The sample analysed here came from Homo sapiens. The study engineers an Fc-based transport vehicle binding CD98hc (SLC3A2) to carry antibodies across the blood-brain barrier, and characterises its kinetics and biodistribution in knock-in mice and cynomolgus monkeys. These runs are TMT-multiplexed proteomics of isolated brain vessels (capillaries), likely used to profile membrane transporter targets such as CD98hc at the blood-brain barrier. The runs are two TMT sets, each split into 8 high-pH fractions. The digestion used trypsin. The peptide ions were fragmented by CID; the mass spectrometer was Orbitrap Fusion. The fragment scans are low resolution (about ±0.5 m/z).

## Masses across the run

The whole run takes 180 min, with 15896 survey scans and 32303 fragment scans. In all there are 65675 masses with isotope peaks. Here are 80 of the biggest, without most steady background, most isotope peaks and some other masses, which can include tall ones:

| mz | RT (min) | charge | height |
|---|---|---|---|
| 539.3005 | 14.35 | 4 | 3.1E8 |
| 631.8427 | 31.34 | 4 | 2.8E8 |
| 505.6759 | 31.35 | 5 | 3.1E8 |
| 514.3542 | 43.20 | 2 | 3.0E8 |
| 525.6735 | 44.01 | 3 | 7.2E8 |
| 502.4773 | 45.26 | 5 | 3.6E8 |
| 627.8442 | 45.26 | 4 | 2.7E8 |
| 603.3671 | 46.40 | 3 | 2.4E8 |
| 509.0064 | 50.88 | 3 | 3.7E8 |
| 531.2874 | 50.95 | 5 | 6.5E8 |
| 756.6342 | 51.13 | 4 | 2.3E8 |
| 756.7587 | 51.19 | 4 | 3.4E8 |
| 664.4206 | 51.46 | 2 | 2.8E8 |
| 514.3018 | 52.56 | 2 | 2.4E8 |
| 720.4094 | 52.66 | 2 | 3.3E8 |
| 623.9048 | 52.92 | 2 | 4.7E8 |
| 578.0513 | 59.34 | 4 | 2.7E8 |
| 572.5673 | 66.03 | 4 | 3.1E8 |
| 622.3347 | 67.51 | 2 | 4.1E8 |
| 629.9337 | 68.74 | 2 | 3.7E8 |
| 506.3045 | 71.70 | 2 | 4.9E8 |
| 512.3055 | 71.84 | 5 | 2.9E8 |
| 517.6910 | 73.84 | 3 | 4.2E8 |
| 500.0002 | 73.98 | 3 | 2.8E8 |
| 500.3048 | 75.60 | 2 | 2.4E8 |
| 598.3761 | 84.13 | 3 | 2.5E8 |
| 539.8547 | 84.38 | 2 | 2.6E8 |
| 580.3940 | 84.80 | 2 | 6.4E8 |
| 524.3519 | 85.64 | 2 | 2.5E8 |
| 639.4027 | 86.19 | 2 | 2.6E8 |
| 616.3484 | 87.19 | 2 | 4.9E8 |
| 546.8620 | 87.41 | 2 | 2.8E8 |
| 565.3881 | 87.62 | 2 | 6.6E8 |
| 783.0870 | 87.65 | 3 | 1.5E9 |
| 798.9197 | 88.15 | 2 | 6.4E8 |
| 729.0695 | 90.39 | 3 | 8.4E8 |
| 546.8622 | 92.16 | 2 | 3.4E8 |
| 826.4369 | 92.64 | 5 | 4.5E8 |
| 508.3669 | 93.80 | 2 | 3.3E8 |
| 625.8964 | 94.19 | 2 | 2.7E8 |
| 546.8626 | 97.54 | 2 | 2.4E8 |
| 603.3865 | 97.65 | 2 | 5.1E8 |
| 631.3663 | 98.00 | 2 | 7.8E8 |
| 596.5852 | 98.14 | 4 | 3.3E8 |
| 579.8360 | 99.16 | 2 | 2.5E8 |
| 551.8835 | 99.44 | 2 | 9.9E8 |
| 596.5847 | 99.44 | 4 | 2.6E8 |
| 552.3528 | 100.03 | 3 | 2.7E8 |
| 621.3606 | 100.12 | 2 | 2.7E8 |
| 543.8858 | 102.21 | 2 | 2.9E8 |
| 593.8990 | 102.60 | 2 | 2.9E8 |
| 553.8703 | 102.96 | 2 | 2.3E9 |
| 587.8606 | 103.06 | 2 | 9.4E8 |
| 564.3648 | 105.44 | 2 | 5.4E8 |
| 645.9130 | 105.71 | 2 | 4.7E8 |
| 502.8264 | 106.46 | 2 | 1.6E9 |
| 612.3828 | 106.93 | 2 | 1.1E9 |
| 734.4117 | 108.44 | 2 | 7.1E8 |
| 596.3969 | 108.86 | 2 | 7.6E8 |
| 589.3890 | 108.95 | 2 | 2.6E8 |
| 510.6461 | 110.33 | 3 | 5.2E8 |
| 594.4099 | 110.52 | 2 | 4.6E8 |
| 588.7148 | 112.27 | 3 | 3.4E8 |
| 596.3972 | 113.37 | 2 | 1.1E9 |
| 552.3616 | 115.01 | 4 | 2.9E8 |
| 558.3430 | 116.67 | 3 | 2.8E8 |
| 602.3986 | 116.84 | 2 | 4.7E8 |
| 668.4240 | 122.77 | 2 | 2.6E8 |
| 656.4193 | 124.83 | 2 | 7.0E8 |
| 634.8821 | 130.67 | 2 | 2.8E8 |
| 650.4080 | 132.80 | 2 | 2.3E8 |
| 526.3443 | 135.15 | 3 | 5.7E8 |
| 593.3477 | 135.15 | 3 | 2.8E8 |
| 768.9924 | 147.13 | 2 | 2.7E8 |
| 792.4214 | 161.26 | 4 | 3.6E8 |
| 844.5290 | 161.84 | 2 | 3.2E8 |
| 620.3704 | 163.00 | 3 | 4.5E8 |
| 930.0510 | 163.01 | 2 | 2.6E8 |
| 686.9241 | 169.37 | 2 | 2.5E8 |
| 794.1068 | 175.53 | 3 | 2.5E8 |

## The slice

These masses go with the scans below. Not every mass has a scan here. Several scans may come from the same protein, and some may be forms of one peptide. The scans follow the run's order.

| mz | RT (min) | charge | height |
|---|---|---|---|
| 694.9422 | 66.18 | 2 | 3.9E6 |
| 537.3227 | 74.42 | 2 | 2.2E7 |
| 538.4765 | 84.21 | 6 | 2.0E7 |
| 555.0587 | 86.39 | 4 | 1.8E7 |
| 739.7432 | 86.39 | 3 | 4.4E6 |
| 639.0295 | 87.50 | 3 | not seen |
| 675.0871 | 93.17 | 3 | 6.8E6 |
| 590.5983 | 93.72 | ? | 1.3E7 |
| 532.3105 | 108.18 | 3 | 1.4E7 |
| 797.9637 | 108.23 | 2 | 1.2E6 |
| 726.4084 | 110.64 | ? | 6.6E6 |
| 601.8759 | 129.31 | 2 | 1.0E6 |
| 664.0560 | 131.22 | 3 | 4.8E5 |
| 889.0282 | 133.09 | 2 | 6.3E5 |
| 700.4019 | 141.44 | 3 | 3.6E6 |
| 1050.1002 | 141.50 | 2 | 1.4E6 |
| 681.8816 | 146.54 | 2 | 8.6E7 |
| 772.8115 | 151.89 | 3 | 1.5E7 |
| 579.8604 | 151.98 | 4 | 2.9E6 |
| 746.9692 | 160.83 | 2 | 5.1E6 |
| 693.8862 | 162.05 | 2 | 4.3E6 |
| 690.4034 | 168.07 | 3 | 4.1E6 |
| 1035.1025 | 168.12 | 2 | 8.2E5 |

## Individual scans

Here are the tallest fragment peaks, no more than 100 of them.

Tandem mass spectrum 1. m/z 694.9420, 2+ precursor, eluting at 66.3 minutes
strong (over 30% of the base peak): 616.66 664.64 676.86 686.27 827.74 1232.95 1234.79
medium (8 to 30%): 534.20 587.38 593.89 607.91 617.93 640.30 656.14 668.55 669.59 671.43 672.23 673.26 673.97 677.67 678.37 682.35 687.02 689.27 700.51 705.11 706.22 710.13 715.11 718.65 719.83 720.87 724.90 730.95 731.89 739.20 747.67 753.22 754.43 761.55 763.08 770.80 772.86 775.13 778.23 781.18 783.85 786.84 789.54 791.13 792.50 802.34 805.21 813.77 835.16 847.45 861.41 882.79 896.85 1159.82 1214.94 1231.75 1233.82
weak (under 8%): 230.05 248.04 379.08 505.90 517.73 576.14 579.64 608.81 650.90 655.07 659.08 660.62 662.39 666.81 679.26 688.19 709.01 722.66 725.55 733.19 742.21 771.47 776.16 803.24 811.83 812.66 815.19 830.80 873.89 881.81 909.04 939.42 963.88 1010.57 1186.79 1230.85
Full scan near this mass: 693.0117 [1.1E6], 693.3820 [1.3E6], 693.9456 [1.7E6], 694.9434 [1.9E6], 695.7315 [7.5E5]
Best hit: (+229.16)-K(+229.16)LPVNGFR
ID confidence: more likely than not
Marked peaks:
379.08: y3
689.27: y6
802.34: y7
587.38: b1
700.51: b2
1010.57: b5
682.35: b2-H2O
1186.79: a7
686.27: parent-H2O^2+
803.24: y7 isotope

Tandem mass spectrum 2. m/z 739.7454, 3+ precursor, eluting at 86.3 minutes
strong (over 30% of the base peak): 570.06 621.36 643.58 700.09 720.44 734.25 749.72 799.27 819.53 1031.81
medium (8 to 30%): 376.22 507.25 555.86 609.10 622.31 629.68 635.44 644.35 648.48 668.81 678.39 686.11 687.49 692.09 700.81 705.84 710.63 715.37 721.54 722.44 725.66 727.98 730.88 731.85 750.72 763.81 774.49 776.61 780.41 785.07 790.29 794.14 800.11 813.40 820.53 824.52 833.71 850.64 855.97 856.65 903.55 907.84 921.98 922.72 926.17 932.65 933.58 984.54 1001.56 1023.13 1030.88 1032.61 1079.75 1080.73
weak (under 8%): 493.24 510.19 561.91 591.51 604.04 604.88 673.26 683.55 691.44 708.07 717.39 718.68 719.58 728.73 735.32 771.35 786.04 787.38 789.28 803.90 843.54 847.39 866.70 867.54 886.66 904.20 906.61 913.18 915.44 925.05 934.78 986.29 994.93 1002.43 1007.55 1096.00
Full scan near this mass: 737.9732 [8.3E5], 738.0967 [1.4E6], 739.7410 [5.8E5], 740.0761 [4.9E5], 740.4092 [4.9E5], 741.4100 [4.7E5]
Best hit: (+229.16)-YREWHHFLVVNMK(+229.16)
ID confidence: almost certain
Marked peaks:
376.22: y1
507.25: y2
621.36: y3
720.44: y4
819.53: y5
932.65: y6
1079.75: y7
678.39: b3
1001.56: b5
570.06: b6^2+
643.58: b7^2+
700.09: b8^2+
749.72: b9^2+
799.27: b10^2+
855.97: b11^2+
984.54: b5-NH3
609.10: y8^2+ or y12^3+
622.31: y3 isotope
721.54: y4 isotope
820.53: y5 isotope
1002.43: b5 isotope

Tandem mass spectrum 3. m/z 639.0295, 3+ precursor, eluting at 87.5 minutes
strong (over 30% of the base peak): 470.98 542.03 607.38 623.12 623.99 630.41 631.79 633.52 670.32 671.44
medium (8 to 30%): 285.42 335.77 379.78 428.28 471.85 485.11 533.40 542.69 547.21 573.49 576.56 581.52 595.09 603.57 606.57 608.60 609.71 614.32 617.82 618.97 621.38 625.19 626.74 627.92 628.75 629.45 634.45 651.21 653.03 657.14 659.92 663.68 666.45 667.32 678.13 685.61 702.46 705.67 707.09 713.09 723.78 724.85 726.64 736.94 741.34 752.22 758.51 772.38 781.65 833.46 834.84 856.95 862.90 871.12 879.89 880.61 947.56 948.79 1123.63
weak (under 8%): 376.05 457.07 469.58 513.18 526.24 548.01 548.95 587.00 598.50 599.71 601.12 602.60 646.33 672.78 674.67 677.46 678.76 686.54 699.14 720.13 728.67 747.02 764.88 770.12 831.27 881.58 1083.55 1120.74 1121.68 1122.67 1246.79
Best hit: (+229.16)-RVLC(+57.02)PINYPLSPTR
ID confidence: almost certain
Marked peaks:
573.49: y5
670.32: y6
335.77: y6^2+
833.46: y7
947.56: y8
598.50: b3
758.51: b4
379.78: b4^2+
428.28: b5^2+
542.03: b7^2+
623.12: b8^2+
728.67: b10^2+
871.12: b13^2+
741.34: b4-NH3
485.11: b6^2+ or b2
671.44: y6 isotope

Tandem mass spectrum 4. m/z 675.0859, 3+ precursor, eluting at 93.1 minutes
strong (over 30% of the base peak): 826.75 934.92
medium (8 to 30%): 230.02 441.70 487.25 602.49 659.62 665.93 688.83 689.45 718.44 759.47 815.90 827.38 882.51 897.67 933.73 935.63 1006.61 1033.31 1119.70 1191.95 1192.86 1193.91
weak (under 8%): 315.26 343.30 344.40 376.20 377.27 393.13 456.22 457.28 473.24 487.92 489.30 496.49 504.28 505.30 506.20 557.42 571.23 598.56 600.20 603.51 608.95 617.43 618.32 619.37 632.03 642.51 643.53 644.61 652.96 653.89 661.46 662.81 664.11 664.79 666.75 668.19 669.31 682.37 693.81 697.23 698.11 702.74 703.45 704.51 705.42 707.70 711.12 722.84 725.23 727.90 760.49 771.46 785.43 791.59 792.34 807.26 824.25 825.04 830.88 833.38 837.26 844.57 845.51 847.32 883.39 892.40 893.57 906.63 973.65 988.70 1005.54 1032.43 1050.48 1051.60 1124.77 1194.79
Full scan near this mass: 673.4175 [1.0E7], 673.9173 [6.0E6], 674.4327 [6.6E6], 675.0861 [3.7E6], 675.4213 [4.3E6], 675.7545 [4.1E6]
Best hit: (+229.16)-YLIVVRPAPPPSQK(+229.16)
ID confidence: almost certain
Marked peaks:
376.20: y1
504.28: y2
785.43: y5
882.51: y6
441.70: y6^2+
759.47: y12^2+
619.37: b3
718.44: b4
973.65: b6
935.63: y7-H2O
659.62: b10-H2O^2+
487.25: y2-NH3 or b6^2+
377.27: y1 isotope
883.39: y6 isotope

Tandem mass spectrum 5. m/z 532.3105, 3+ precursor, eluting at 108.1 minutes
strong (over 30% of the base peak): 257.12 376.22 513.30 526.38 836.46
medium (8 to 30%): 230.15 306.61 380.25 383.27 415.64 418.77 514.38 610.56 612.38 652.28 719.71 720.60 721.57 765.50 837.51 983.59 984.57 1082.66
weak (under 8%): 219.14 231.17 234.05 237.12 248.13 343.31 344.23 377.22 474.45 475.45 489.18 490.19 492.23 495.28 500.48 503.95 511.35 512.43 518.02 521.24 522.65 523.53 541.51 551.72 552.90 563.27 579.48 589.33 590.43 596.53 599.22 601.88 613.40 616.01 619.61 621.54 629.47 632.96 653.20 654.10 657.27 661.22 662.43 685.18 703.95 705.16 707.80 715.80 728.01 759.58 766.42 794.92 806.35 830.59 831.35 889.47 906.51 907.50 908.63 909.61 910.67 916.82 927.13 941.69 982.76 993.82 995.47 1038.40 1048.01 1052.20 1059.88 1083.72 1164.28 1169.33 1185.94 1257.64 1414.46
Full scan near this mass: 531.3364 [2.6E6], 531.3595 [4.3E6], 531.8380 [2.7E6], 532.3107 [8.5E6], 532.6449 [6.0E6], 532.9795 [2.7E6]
Best hit: (+229.16)-YQMLAFVHK(+229.16)
ID confidence: almost certain
Marked peaks:
376.22: y1
513.30: y2
257.12: y2^2+
612.38: y3
306.61: y3^2+
759.58: y4
380.25: y4^2+
830.59: y5
415.64: y5^2+
521.24: b2
652.28: b3
765.50: b4
383.27: b4^2+
836.46: b5
418.77: b5^2+
983.59: b6
492.23: b6^2+
1082.66: b7
610.56: b8^2+
495.28: y2-H2O
526.38: parent-H2O^3+
377.22: y1 isotope
514.38: y2 isotope
613.40: y3 isotope
653.20: b3 isotope
766.42: b4 isotope
837.51: b5 isotope
984.57: b6 isotope
1083.72: b7 isotope

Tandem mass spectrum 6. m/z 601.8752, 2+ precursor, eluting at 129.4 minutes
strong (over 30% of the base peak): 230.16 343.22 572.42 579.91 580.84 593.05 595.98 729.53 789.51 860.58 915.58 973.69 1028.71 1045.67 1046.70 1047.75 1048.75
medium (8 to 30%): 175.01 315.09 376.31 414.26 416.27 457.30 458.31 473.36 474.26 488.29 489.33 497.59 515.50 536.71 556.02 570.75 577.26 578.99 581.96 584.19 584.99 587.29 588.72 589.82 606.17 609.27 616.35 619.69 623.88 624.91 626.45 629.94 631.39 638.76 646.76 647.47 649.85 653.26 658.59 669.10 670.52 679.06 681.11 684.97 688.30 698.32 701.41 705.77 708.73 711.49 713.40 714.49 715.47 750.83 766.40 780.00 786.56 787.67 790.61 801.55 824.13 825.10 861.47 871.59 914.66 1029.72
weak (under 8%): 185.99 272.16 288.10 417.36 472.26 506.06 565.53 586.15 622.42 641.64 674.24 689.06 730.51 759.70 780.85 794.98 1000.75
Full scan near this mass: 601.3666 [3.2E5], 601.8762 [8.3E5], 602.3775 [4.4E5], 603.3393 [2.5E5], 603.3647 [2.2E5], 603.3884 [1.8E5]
Best hit: (+229.16)-LATTLWLR
ID confidence: almost certain
Marked peaks:
288.10: y2
474.26: y3
587.29: y4
789.51: y6
860.58: y7
343.22: b1
414.26: b2
515.50: b3
616.35: b4
729.53: b5
915.58: b6
1028.71: b7
457.30: y3-NH3
711.49: b5-H2O
1000.75: a7
593.05: parent-H2O^2+
730.51: b5 isotope
790.61: y6 isotope
861.47: y7 isotope
1029.72: b7 isotope

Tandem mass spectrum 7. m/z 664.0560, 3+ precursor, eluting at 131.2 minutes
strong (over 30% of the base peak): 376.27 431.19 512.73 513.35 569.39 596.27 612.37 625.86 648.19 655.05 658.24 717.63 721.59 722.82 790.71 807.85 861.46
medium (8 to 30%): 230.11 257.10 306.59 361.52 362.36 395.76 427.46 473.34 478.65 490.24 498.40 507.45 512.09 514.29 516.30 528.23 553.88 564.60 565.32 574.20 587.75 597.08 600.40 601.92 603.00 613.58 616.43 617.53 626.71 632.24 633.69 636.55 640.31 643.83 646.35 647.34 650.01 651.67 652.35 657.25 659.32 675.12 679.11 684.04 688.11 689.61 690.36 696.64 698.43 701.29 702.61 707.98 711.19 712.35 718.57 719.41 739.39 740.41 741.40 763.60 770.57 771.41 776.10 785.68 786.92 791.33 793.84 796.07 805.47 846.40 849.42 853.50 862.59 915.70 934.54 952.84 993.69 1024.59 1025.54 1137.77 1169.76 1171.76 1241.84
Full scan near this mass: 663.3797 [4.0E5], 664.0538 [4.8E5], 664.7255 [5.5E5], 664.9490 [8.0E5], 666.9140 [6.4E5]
Best hit: (+229.16)-SATMVAAYLIQVHK(+229.16)
ID confidence: almost certain
Marked peaks:
376.27: y1
513.35: y2
612.37: y3
740.41: y4
853.50: y5
427.46: y5^2+
565.32: y7^2+
636.55: y9^2+
719.41: b5
861.46: b7
431.19: b7^2+
1024.59: b8
512.73: b8^2+
569.39: b9^2+
625.86: b10^2+
739.39: b12^2+
807.85: b13^2+
658.24: parent-H2O^3+
514.29: y2 isotope
741.40: y4 isotope
862.59: b7 isotope
1025.54: b8 isotope

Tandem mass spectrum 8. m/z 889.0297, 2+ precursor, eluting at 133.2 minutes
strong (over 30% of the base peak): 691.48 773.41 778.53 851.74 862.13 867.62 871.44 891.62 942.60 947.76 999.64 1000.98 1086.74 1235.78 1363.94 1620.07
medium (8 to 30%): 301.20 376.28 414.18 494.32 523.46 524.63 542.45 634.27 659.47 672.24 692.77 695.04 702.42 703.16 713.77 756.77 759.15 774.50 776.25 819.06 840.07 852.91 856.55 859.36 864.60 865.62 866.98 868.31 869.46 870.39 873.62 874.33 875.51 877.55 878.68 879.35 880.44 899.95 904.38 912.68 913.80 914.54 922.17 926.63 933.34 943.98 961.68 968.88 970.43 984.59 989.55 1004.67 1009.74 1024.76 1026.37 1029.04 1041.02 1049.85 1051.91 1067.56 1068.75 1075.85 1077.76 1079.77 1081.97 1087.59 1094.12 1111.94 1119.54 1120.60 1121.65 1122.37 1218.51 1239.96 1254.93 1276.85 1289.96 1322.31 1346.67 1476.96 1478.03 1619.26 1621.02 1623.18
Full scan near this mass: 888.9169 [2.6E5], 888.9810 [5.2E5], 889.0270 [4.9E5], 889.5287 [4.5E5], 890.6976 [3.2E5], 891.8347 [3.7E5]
Best hit: (+229.16)-ALQC(+57.02)AILSPAFK(+229.16)
ID confidence: almost certain
Marked peaks:
376.28: y1
523.46: y2
691.48: y4
778.53: y5
891.62: y6
1004.67: y7
1075.85: y8
1235.78: y9
1363.94: y10
1476.96: y11
301.20: b1
542.45: b3
702.42: b4
773.41: b5
999.64: b7
1086.74: b8
873.62: y6-H2O
1068.75: b8-H2O
774.50: b5 isotope
1087.59: b8 isotope
1478.03: y11 isotope

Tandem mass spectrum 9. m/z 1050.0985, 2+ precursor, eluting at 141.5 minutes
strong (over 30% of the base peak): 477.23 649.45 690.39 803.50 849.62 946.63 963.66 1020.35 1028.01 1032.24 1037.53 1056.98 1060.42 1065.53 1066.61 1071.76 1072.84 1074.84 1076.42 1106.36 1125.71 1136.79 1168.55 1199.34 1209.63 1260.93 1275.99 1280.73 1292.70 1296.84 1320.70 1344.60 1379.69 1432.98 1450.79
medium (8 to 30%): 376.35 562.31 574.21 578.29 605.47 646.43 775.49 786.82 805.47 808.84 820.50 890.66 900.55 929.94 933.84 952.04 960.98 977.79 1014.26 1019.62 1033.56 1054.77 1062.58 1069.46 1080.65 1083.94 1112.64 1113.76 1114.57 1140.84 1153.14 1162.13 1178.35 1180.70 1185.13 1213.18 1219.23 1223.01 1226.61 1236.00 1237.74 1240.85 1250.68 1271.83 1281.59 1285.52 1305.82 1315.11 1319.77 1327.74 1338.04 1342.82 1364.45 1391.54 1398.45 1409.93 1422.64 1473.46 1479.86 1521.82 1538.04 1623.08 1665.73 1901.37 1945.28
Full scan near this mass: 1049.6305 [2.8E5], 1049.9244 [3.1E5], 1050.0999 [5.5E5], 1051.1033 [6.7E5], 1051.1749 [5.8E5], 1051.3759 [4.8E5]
Best hit: (+229.16)-GFQQISFVNSIATTK(+229.16)
ID confidence: almost certain
Marked peaks:
376.35: y1
477.23: y2
578.29: y3
649.45: y4
849.62: y6
963.66: y7
1062.58: y8
1209.63: y9
605.47: y9^2+
1296.84: y10
1409.93: y11
1538.04: y12
562.31: b3
690.39: b4
803.50: b5
890.66: b6
1037.53: b7
1136.79: b8
1250.68: b9
1450.79: b11
1521.82: b12
1623.08: b13
1019.62: b7-H2O
1319.77: b10-H2O
1320.70: b10-NH3
775.49: a5

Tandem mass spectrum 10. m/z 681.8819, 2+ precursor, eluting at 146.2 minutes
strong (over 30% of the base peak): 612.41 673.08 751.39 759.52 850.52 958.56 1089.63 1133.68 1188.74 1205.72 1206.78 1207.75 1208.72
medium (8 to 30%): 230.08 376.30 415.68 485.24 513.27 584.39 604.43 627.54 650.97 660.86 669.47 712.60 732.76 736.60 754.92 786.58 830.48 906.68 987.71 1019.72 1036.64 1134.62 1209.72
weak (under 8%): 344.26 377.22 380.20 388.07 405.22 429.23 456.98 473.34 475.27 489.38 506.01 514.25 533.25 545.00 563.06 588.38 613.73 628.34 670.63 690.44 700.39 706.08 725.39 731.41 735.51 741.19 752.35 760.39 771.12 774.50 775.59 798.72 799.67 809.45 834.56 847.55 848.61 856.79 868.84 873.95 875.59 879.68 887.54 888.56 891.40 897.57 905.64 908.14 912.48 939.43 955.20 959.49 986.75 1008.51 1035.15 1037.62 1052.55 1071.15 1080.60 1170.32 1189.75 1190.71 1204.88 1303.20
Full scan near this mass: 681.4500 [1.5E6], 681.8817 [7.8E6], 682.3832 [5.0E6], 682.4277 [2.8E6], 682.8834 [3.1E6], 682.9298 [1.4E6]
Best hit: (+229.16)-PWVFAQMVR
ID confidence: almost certain
Marked peaks:
405.22: y3
533.25: y4
604.43: y5
751.39: y6
376.30: y6^2+
850.52: y7
1036.64: y8
513.27: b2
612.41: b3
759.52: b4
830.48: b5
958.56: b6
1089.63: b7
1188.74: b8
485.24: a2
584.39: a3
673.08: parent-H2O^2+
514.25: b2 isotope
752.35: y6 isotope
760.39: b4 isotope
959.49: b6 isotope
1037.62: y8 isotope
1189.75: b8 isotope

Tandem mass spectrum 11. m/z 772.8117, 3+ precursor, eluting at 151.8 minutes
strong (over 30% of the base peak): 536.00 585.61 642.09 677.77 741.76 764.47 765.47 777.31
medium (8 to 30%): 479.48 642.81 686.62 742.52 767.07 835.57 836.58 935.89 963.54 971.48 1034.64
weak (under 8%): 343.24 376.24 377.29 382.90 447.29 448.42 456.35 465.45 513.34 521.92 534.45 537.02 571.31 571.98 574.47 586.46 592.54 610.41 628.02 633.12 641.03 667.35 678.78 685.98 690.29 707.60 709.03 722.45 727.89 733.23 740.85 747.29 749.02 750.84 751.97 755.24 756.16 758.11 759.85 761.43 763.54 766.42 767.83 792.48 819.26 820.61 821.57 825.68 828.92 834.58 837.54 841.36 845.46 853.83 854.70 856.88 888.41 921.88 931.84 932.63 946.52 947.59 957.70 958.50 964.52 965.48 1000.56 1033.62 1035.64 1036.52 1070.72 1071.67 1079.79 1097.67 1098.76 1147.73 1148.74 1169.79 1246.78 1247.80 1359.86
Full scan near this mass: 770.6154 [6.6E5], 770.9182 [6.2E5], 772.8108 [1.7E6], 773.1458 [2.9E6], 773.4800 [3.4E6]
Best hit: (+229.16)-LLPPGIHIVIAQAPGYAK(+229.16)
ID confidence: almost certain
Marked peaks:
376.24: y1
447.29: y2
610.41: y3
667.35: y4
764.47: y5
835.57: y6
963.54: y7
1034.64: y8
1147.73: y9
1246.78: y10
456.35: b2
820.61: b6
957.70: b7
479.48: b7^2+
1070.72: b8
536.00: b8^2+
1169.79: b9
585.61: b9^2+
642.09: b10^2+
677.77: b11^2+
741.76: b12^2+
777.31: b13^2+
935.89: b16^2+
971.48: b17^2+
946.52: y7-NH3
767.07: parent-H2O^3+
377.29: y1 isotope
448.42: y2 isotope
765.47: y5 isotope
821.57: b6 isotope
836.58: y6 isotope
947.59: y7-NH3 isotope
964.52: y7 isotope
1035.64: y8 isotope
1148.74: y9 isotope
1247.80: y10 isotope

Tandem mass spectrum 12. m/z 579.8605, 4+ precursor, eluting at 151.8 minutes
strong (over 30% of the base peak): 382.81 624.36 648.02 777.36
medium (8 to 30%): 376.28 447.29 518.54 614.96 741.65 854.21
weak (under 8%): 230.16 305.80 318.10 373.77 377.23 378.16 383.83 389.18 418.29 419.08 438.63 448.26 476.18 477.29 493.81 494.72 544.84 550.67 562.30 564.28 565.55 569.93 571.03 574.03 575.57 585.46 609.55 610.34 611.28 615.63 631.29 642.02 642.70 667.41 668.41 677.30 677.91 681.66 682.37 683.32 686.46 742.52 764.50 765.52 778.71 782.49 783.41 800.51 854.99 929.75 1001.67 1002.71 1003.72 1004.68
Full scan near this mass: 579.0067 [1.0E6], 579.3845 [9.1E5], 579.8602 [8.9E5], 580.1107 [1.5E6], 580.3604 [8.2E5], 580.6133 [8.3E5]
Same neutral mass as scan 11, at another charge and at about the same time. The peaks in common include scan 11's b10^2+, b12^2+, b13^2+, y1, y2, y3, y4 and y5.
Best hit: (+229.16)-LLPPGIHIVIAQAPGYAK(+229.16)
ID confidence: almost certain
Marked peaks:
376.28: y1
447.29: y2
610.34: y3
667.41: y4
764.50: y5
382.81: y5^2+
418.29: y6^2+
624.36: y10^2+
642.02: b10^2+
741.65: b12^2+
777.36: b13^2+
854.21: b15^2+
614.96: y10-H2O^2+
377.23: y1 isotope
448.26: y2 isotope
611.28: y3 isotope
668.41: y4 isotope
765.52: y5 isotope

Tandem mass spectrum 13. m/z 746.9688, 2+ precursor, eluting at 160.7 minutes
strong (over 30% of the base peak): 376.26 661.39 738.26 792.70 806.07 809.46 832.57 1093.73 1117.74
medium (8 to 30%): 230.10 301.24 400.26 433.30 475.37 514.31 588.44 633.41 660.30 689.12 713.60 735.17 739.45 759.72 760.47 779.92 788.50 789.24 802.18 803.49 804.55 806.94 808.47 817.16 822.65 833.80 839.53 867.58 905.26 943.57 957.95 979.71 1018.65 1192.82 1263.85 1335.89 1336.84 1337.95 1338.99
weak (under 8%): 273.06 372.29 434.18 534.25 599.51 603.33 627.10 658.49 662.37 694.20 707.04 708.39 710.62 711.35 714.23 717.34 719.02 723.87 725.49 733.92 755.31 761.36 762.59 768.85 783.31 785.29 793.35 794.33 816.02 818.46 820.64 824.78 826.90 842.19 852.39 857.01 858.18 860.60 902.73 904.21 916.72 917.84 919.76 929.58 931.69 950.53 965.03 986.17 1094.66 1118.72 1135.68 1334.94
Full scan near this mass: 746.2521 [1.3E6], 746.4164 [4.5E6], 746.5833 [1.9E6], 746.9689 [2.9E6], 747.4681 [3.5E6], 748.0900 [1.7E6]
Best hit: (+229.16)-AVNFPFLVK(+229.16)
ID confidence: almost certain
Marked peaks:
376.26: y1
475.37: y2
588.44: y3
832.57: y5
979.71: y6
1093.73: y7
1192.82: y8
301.24: b1
400.26: b2
514.31: b3
661.39: b4
1018.65: b7
1117.74: b8
372.29: a2
633.41: a4
738.26: parent-H2O^2+
662.37: b4 isotope
1094.66: y7 isotope
1118.72: b8 isotope

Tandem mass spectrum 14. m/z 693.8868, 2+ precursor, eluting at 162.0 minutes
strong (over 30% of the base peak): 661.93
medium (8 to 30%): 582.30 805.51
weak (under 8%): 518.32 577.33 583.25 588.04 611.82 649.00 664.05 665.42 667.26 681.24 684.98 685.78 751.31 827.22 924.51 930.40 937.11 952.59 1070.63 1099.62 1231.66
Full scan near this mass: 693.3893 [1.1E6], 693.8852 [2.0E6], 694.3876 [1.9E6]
Best hit: (+229.16)-SFILDFM(+15.99)LR
ID confidence: highly likely
Alternative assignments: (+229.16)-SFLLDFM(+15.99)LR, less likely
Marked peaks for the leading candidate:
582.30: y4
805.51: b5
952.59: b6
1099.62: b7
684.98: parent-H2O^2+
583.25: y4 isotope

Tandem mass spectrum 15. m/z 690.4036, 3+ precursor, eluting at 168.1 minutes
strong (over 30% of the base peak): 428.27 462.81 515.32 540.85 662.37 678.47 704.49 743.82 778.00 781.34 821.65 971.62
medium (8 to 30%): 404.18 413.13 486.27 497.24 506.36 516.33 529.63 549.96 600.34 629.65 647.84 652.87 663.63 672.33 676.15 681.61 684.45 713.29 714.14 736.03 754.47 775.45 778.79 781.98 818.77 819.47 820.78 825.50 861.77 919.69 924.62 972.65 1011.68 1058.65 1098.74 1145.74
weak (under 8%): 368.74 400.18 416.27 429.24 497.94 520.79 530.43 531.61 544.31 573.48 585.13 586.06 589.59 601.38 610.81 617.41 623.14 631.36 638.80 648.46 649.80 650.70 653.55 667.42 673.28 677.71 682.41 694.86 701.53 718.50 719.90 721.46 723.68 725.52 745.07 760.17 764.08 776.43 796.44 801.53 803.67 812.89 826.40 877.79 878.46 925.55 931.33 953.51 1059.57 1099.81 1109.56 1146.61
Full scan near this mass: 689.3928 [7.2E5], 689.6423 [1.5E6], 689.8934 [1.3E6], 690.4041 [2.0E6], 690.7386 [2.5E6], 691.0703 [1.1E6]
Best hit: (+229.16)-GLPLGSAVSSPVLFSPVGR
ID confidence: almost certain
Marked peaks:
428.27: y4
515.32: y5
662.37: y6
775.45: y7
971.62: y9
486.27: y9^2+
1058.65: y10
1145.74: y11
573.48: y11^2+
667.42: b5
754.47: b6
825.50: b7
924.62: b8
462.81: b8^2+
1011.68: b9
506.36: b9^2+
1098.74: b10
549.96: b10^2+
647.84: b12^2+
704.49: b13^2+
778.00: b14^2+
821.65: b15^2+
919.69: b17^2+
540.85: b10-H2O^2+
684.45: parent-H2O^3+
429.24: y4 isotope
516.33: y5 isotope
776.43: y7 isotope
826.40: b7 isotope
925.55: b8 isotope
972.65: y9 isotope
1059.57: y10 isotope
1099.81: b10 isotope
1146.61: y11 isotope

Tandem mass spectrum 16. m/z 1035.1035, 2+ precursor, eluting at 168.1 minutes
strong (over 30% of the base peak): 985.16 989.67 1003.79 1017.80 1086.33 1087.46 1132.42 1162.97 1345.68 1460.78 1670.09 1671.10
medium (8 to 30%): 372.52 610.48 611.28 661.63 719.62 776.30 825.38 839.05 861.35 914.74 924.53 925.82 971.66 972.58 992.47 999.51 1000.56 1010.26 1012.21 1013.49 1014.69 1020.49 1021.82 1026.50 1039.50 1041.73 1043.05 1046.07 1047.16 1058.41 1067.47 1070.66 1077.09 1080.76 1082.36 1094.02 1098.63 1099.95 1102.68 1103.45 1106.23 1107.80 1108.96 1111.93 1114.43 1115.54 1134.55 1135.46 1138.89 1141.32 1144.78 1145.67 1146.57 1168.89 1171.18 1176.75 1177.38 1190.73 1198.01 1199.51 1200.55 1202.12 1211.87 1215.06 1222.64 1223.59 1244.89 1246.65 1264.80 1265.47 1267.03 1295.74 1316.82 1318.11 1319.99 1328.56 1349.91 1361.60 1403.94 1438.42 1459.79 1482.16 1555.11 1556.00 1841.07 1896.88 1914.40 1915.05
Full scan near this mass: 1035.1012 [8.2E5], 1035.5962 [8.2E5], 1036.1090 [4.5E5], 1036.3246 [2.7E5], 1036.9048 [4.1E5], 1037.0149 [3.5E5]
The same neutral mass as scan 15, at another charge and at about the same time. Recurring here: scan 15's b7, b8, b10, y9 and y11.
Best hit: (+229.16)-GLPLGSAVSSPVLFSPVGR
ID confidence: highly likely
Marked peaks:
971.66: y9
1145.67: y11
1244.89: y12
1459.79: y15
1670.09: y17
610.48: b4
825.38: b7
924.53: b8
1098.63: b10
1080.76: b10-H2O
972.58: y9 isotope
1146.57: y11 isotope

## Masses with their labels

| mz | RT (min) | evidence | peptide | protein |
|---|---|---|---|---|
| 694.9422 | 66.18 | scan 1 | (+229.16)-K(+229.16)LPVNGFR (uncertain) | TOP2B, if the peptide is right |
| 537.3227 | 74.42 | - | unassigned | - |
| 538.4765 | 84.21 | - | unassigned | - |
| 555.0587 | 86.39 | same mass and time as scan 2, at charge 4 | (+229.16)-YREWHHFLVVNMK(+229.16) | PEBP1 |
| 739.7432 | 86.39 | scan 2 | (+229.16)-YREWHHFLVVNMK(+229.16) | PEBP1 |
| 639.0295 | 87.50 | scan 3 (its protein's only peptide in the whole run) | (+229.16)-RVLC(+57.02)PINYPLSPTR | TRIM47 (rests on one peptide) |
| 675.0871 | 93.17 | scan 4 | (+229.16)-YLIVVRPAPPPSQK(+229.16) | ABI3BP |
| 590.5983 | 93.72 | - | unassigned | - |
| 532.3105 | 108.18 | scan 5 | (+229.16)-YQMLAFVHK(+229.16) | GIT1 |
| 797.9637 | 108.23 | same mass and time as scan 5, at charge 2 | (+229.16)-YQMLAFVHK(+229.16) | GIT1 |
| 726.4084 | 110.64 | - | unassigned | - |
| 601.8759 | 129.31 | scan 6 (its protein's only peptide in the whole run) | (+229.16)-LATTLWLR | RETREG2 (rests on one peptide) |
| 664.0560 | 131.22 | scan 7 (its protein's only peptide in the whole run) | (+229.16)-SATMVAAYLIQVHK(+229.16) | PTPMT1 (rests on one peptide) |
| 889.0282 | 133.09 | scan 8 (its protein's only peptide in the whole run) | (+229.16)-ALQC(+57.02)AILSPAFK(+229.16) | HSPH1 (or a close relative) (rests on one peptide) |
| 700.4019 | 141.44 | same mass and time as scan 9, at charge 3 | (+229.16)-GFQQISFVNSIATTK(+229.16) | TOP2B |
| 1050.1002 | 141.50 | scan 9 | (+229.16)-GFQQISFVNSIATTK(+229.16) | TOP2B |
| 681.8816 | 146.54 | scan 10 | (+229.16)-PWVFAQMVR | SYN1 |
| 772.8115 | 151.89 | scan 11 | (+229.16)-LLPPGIHIVIAQAPGYAK(+229.16) | CPZ |
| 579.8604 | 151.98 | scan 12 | (+229.16)-LLPPGIHIVIAQAPGYAK(+229.16) | CPZ |
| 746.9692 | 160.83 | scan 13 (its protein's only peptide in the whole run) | (+229.16)-AVNFPFLVK(+229.16) | PRKACA (rests on one peptide) |
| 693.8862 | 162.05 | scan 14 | (+229.16)-SFILDFM(+15.99)LR | ATL3 (or a close relative) |
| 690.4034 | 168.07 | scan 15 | (+229.16)-GLPLGSAVSSPVLFSPVGR | NUP133 |
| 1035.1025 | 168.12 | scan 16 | (+229.16)-GLPLGSAVSSPVLFSPVGR | NUP133 |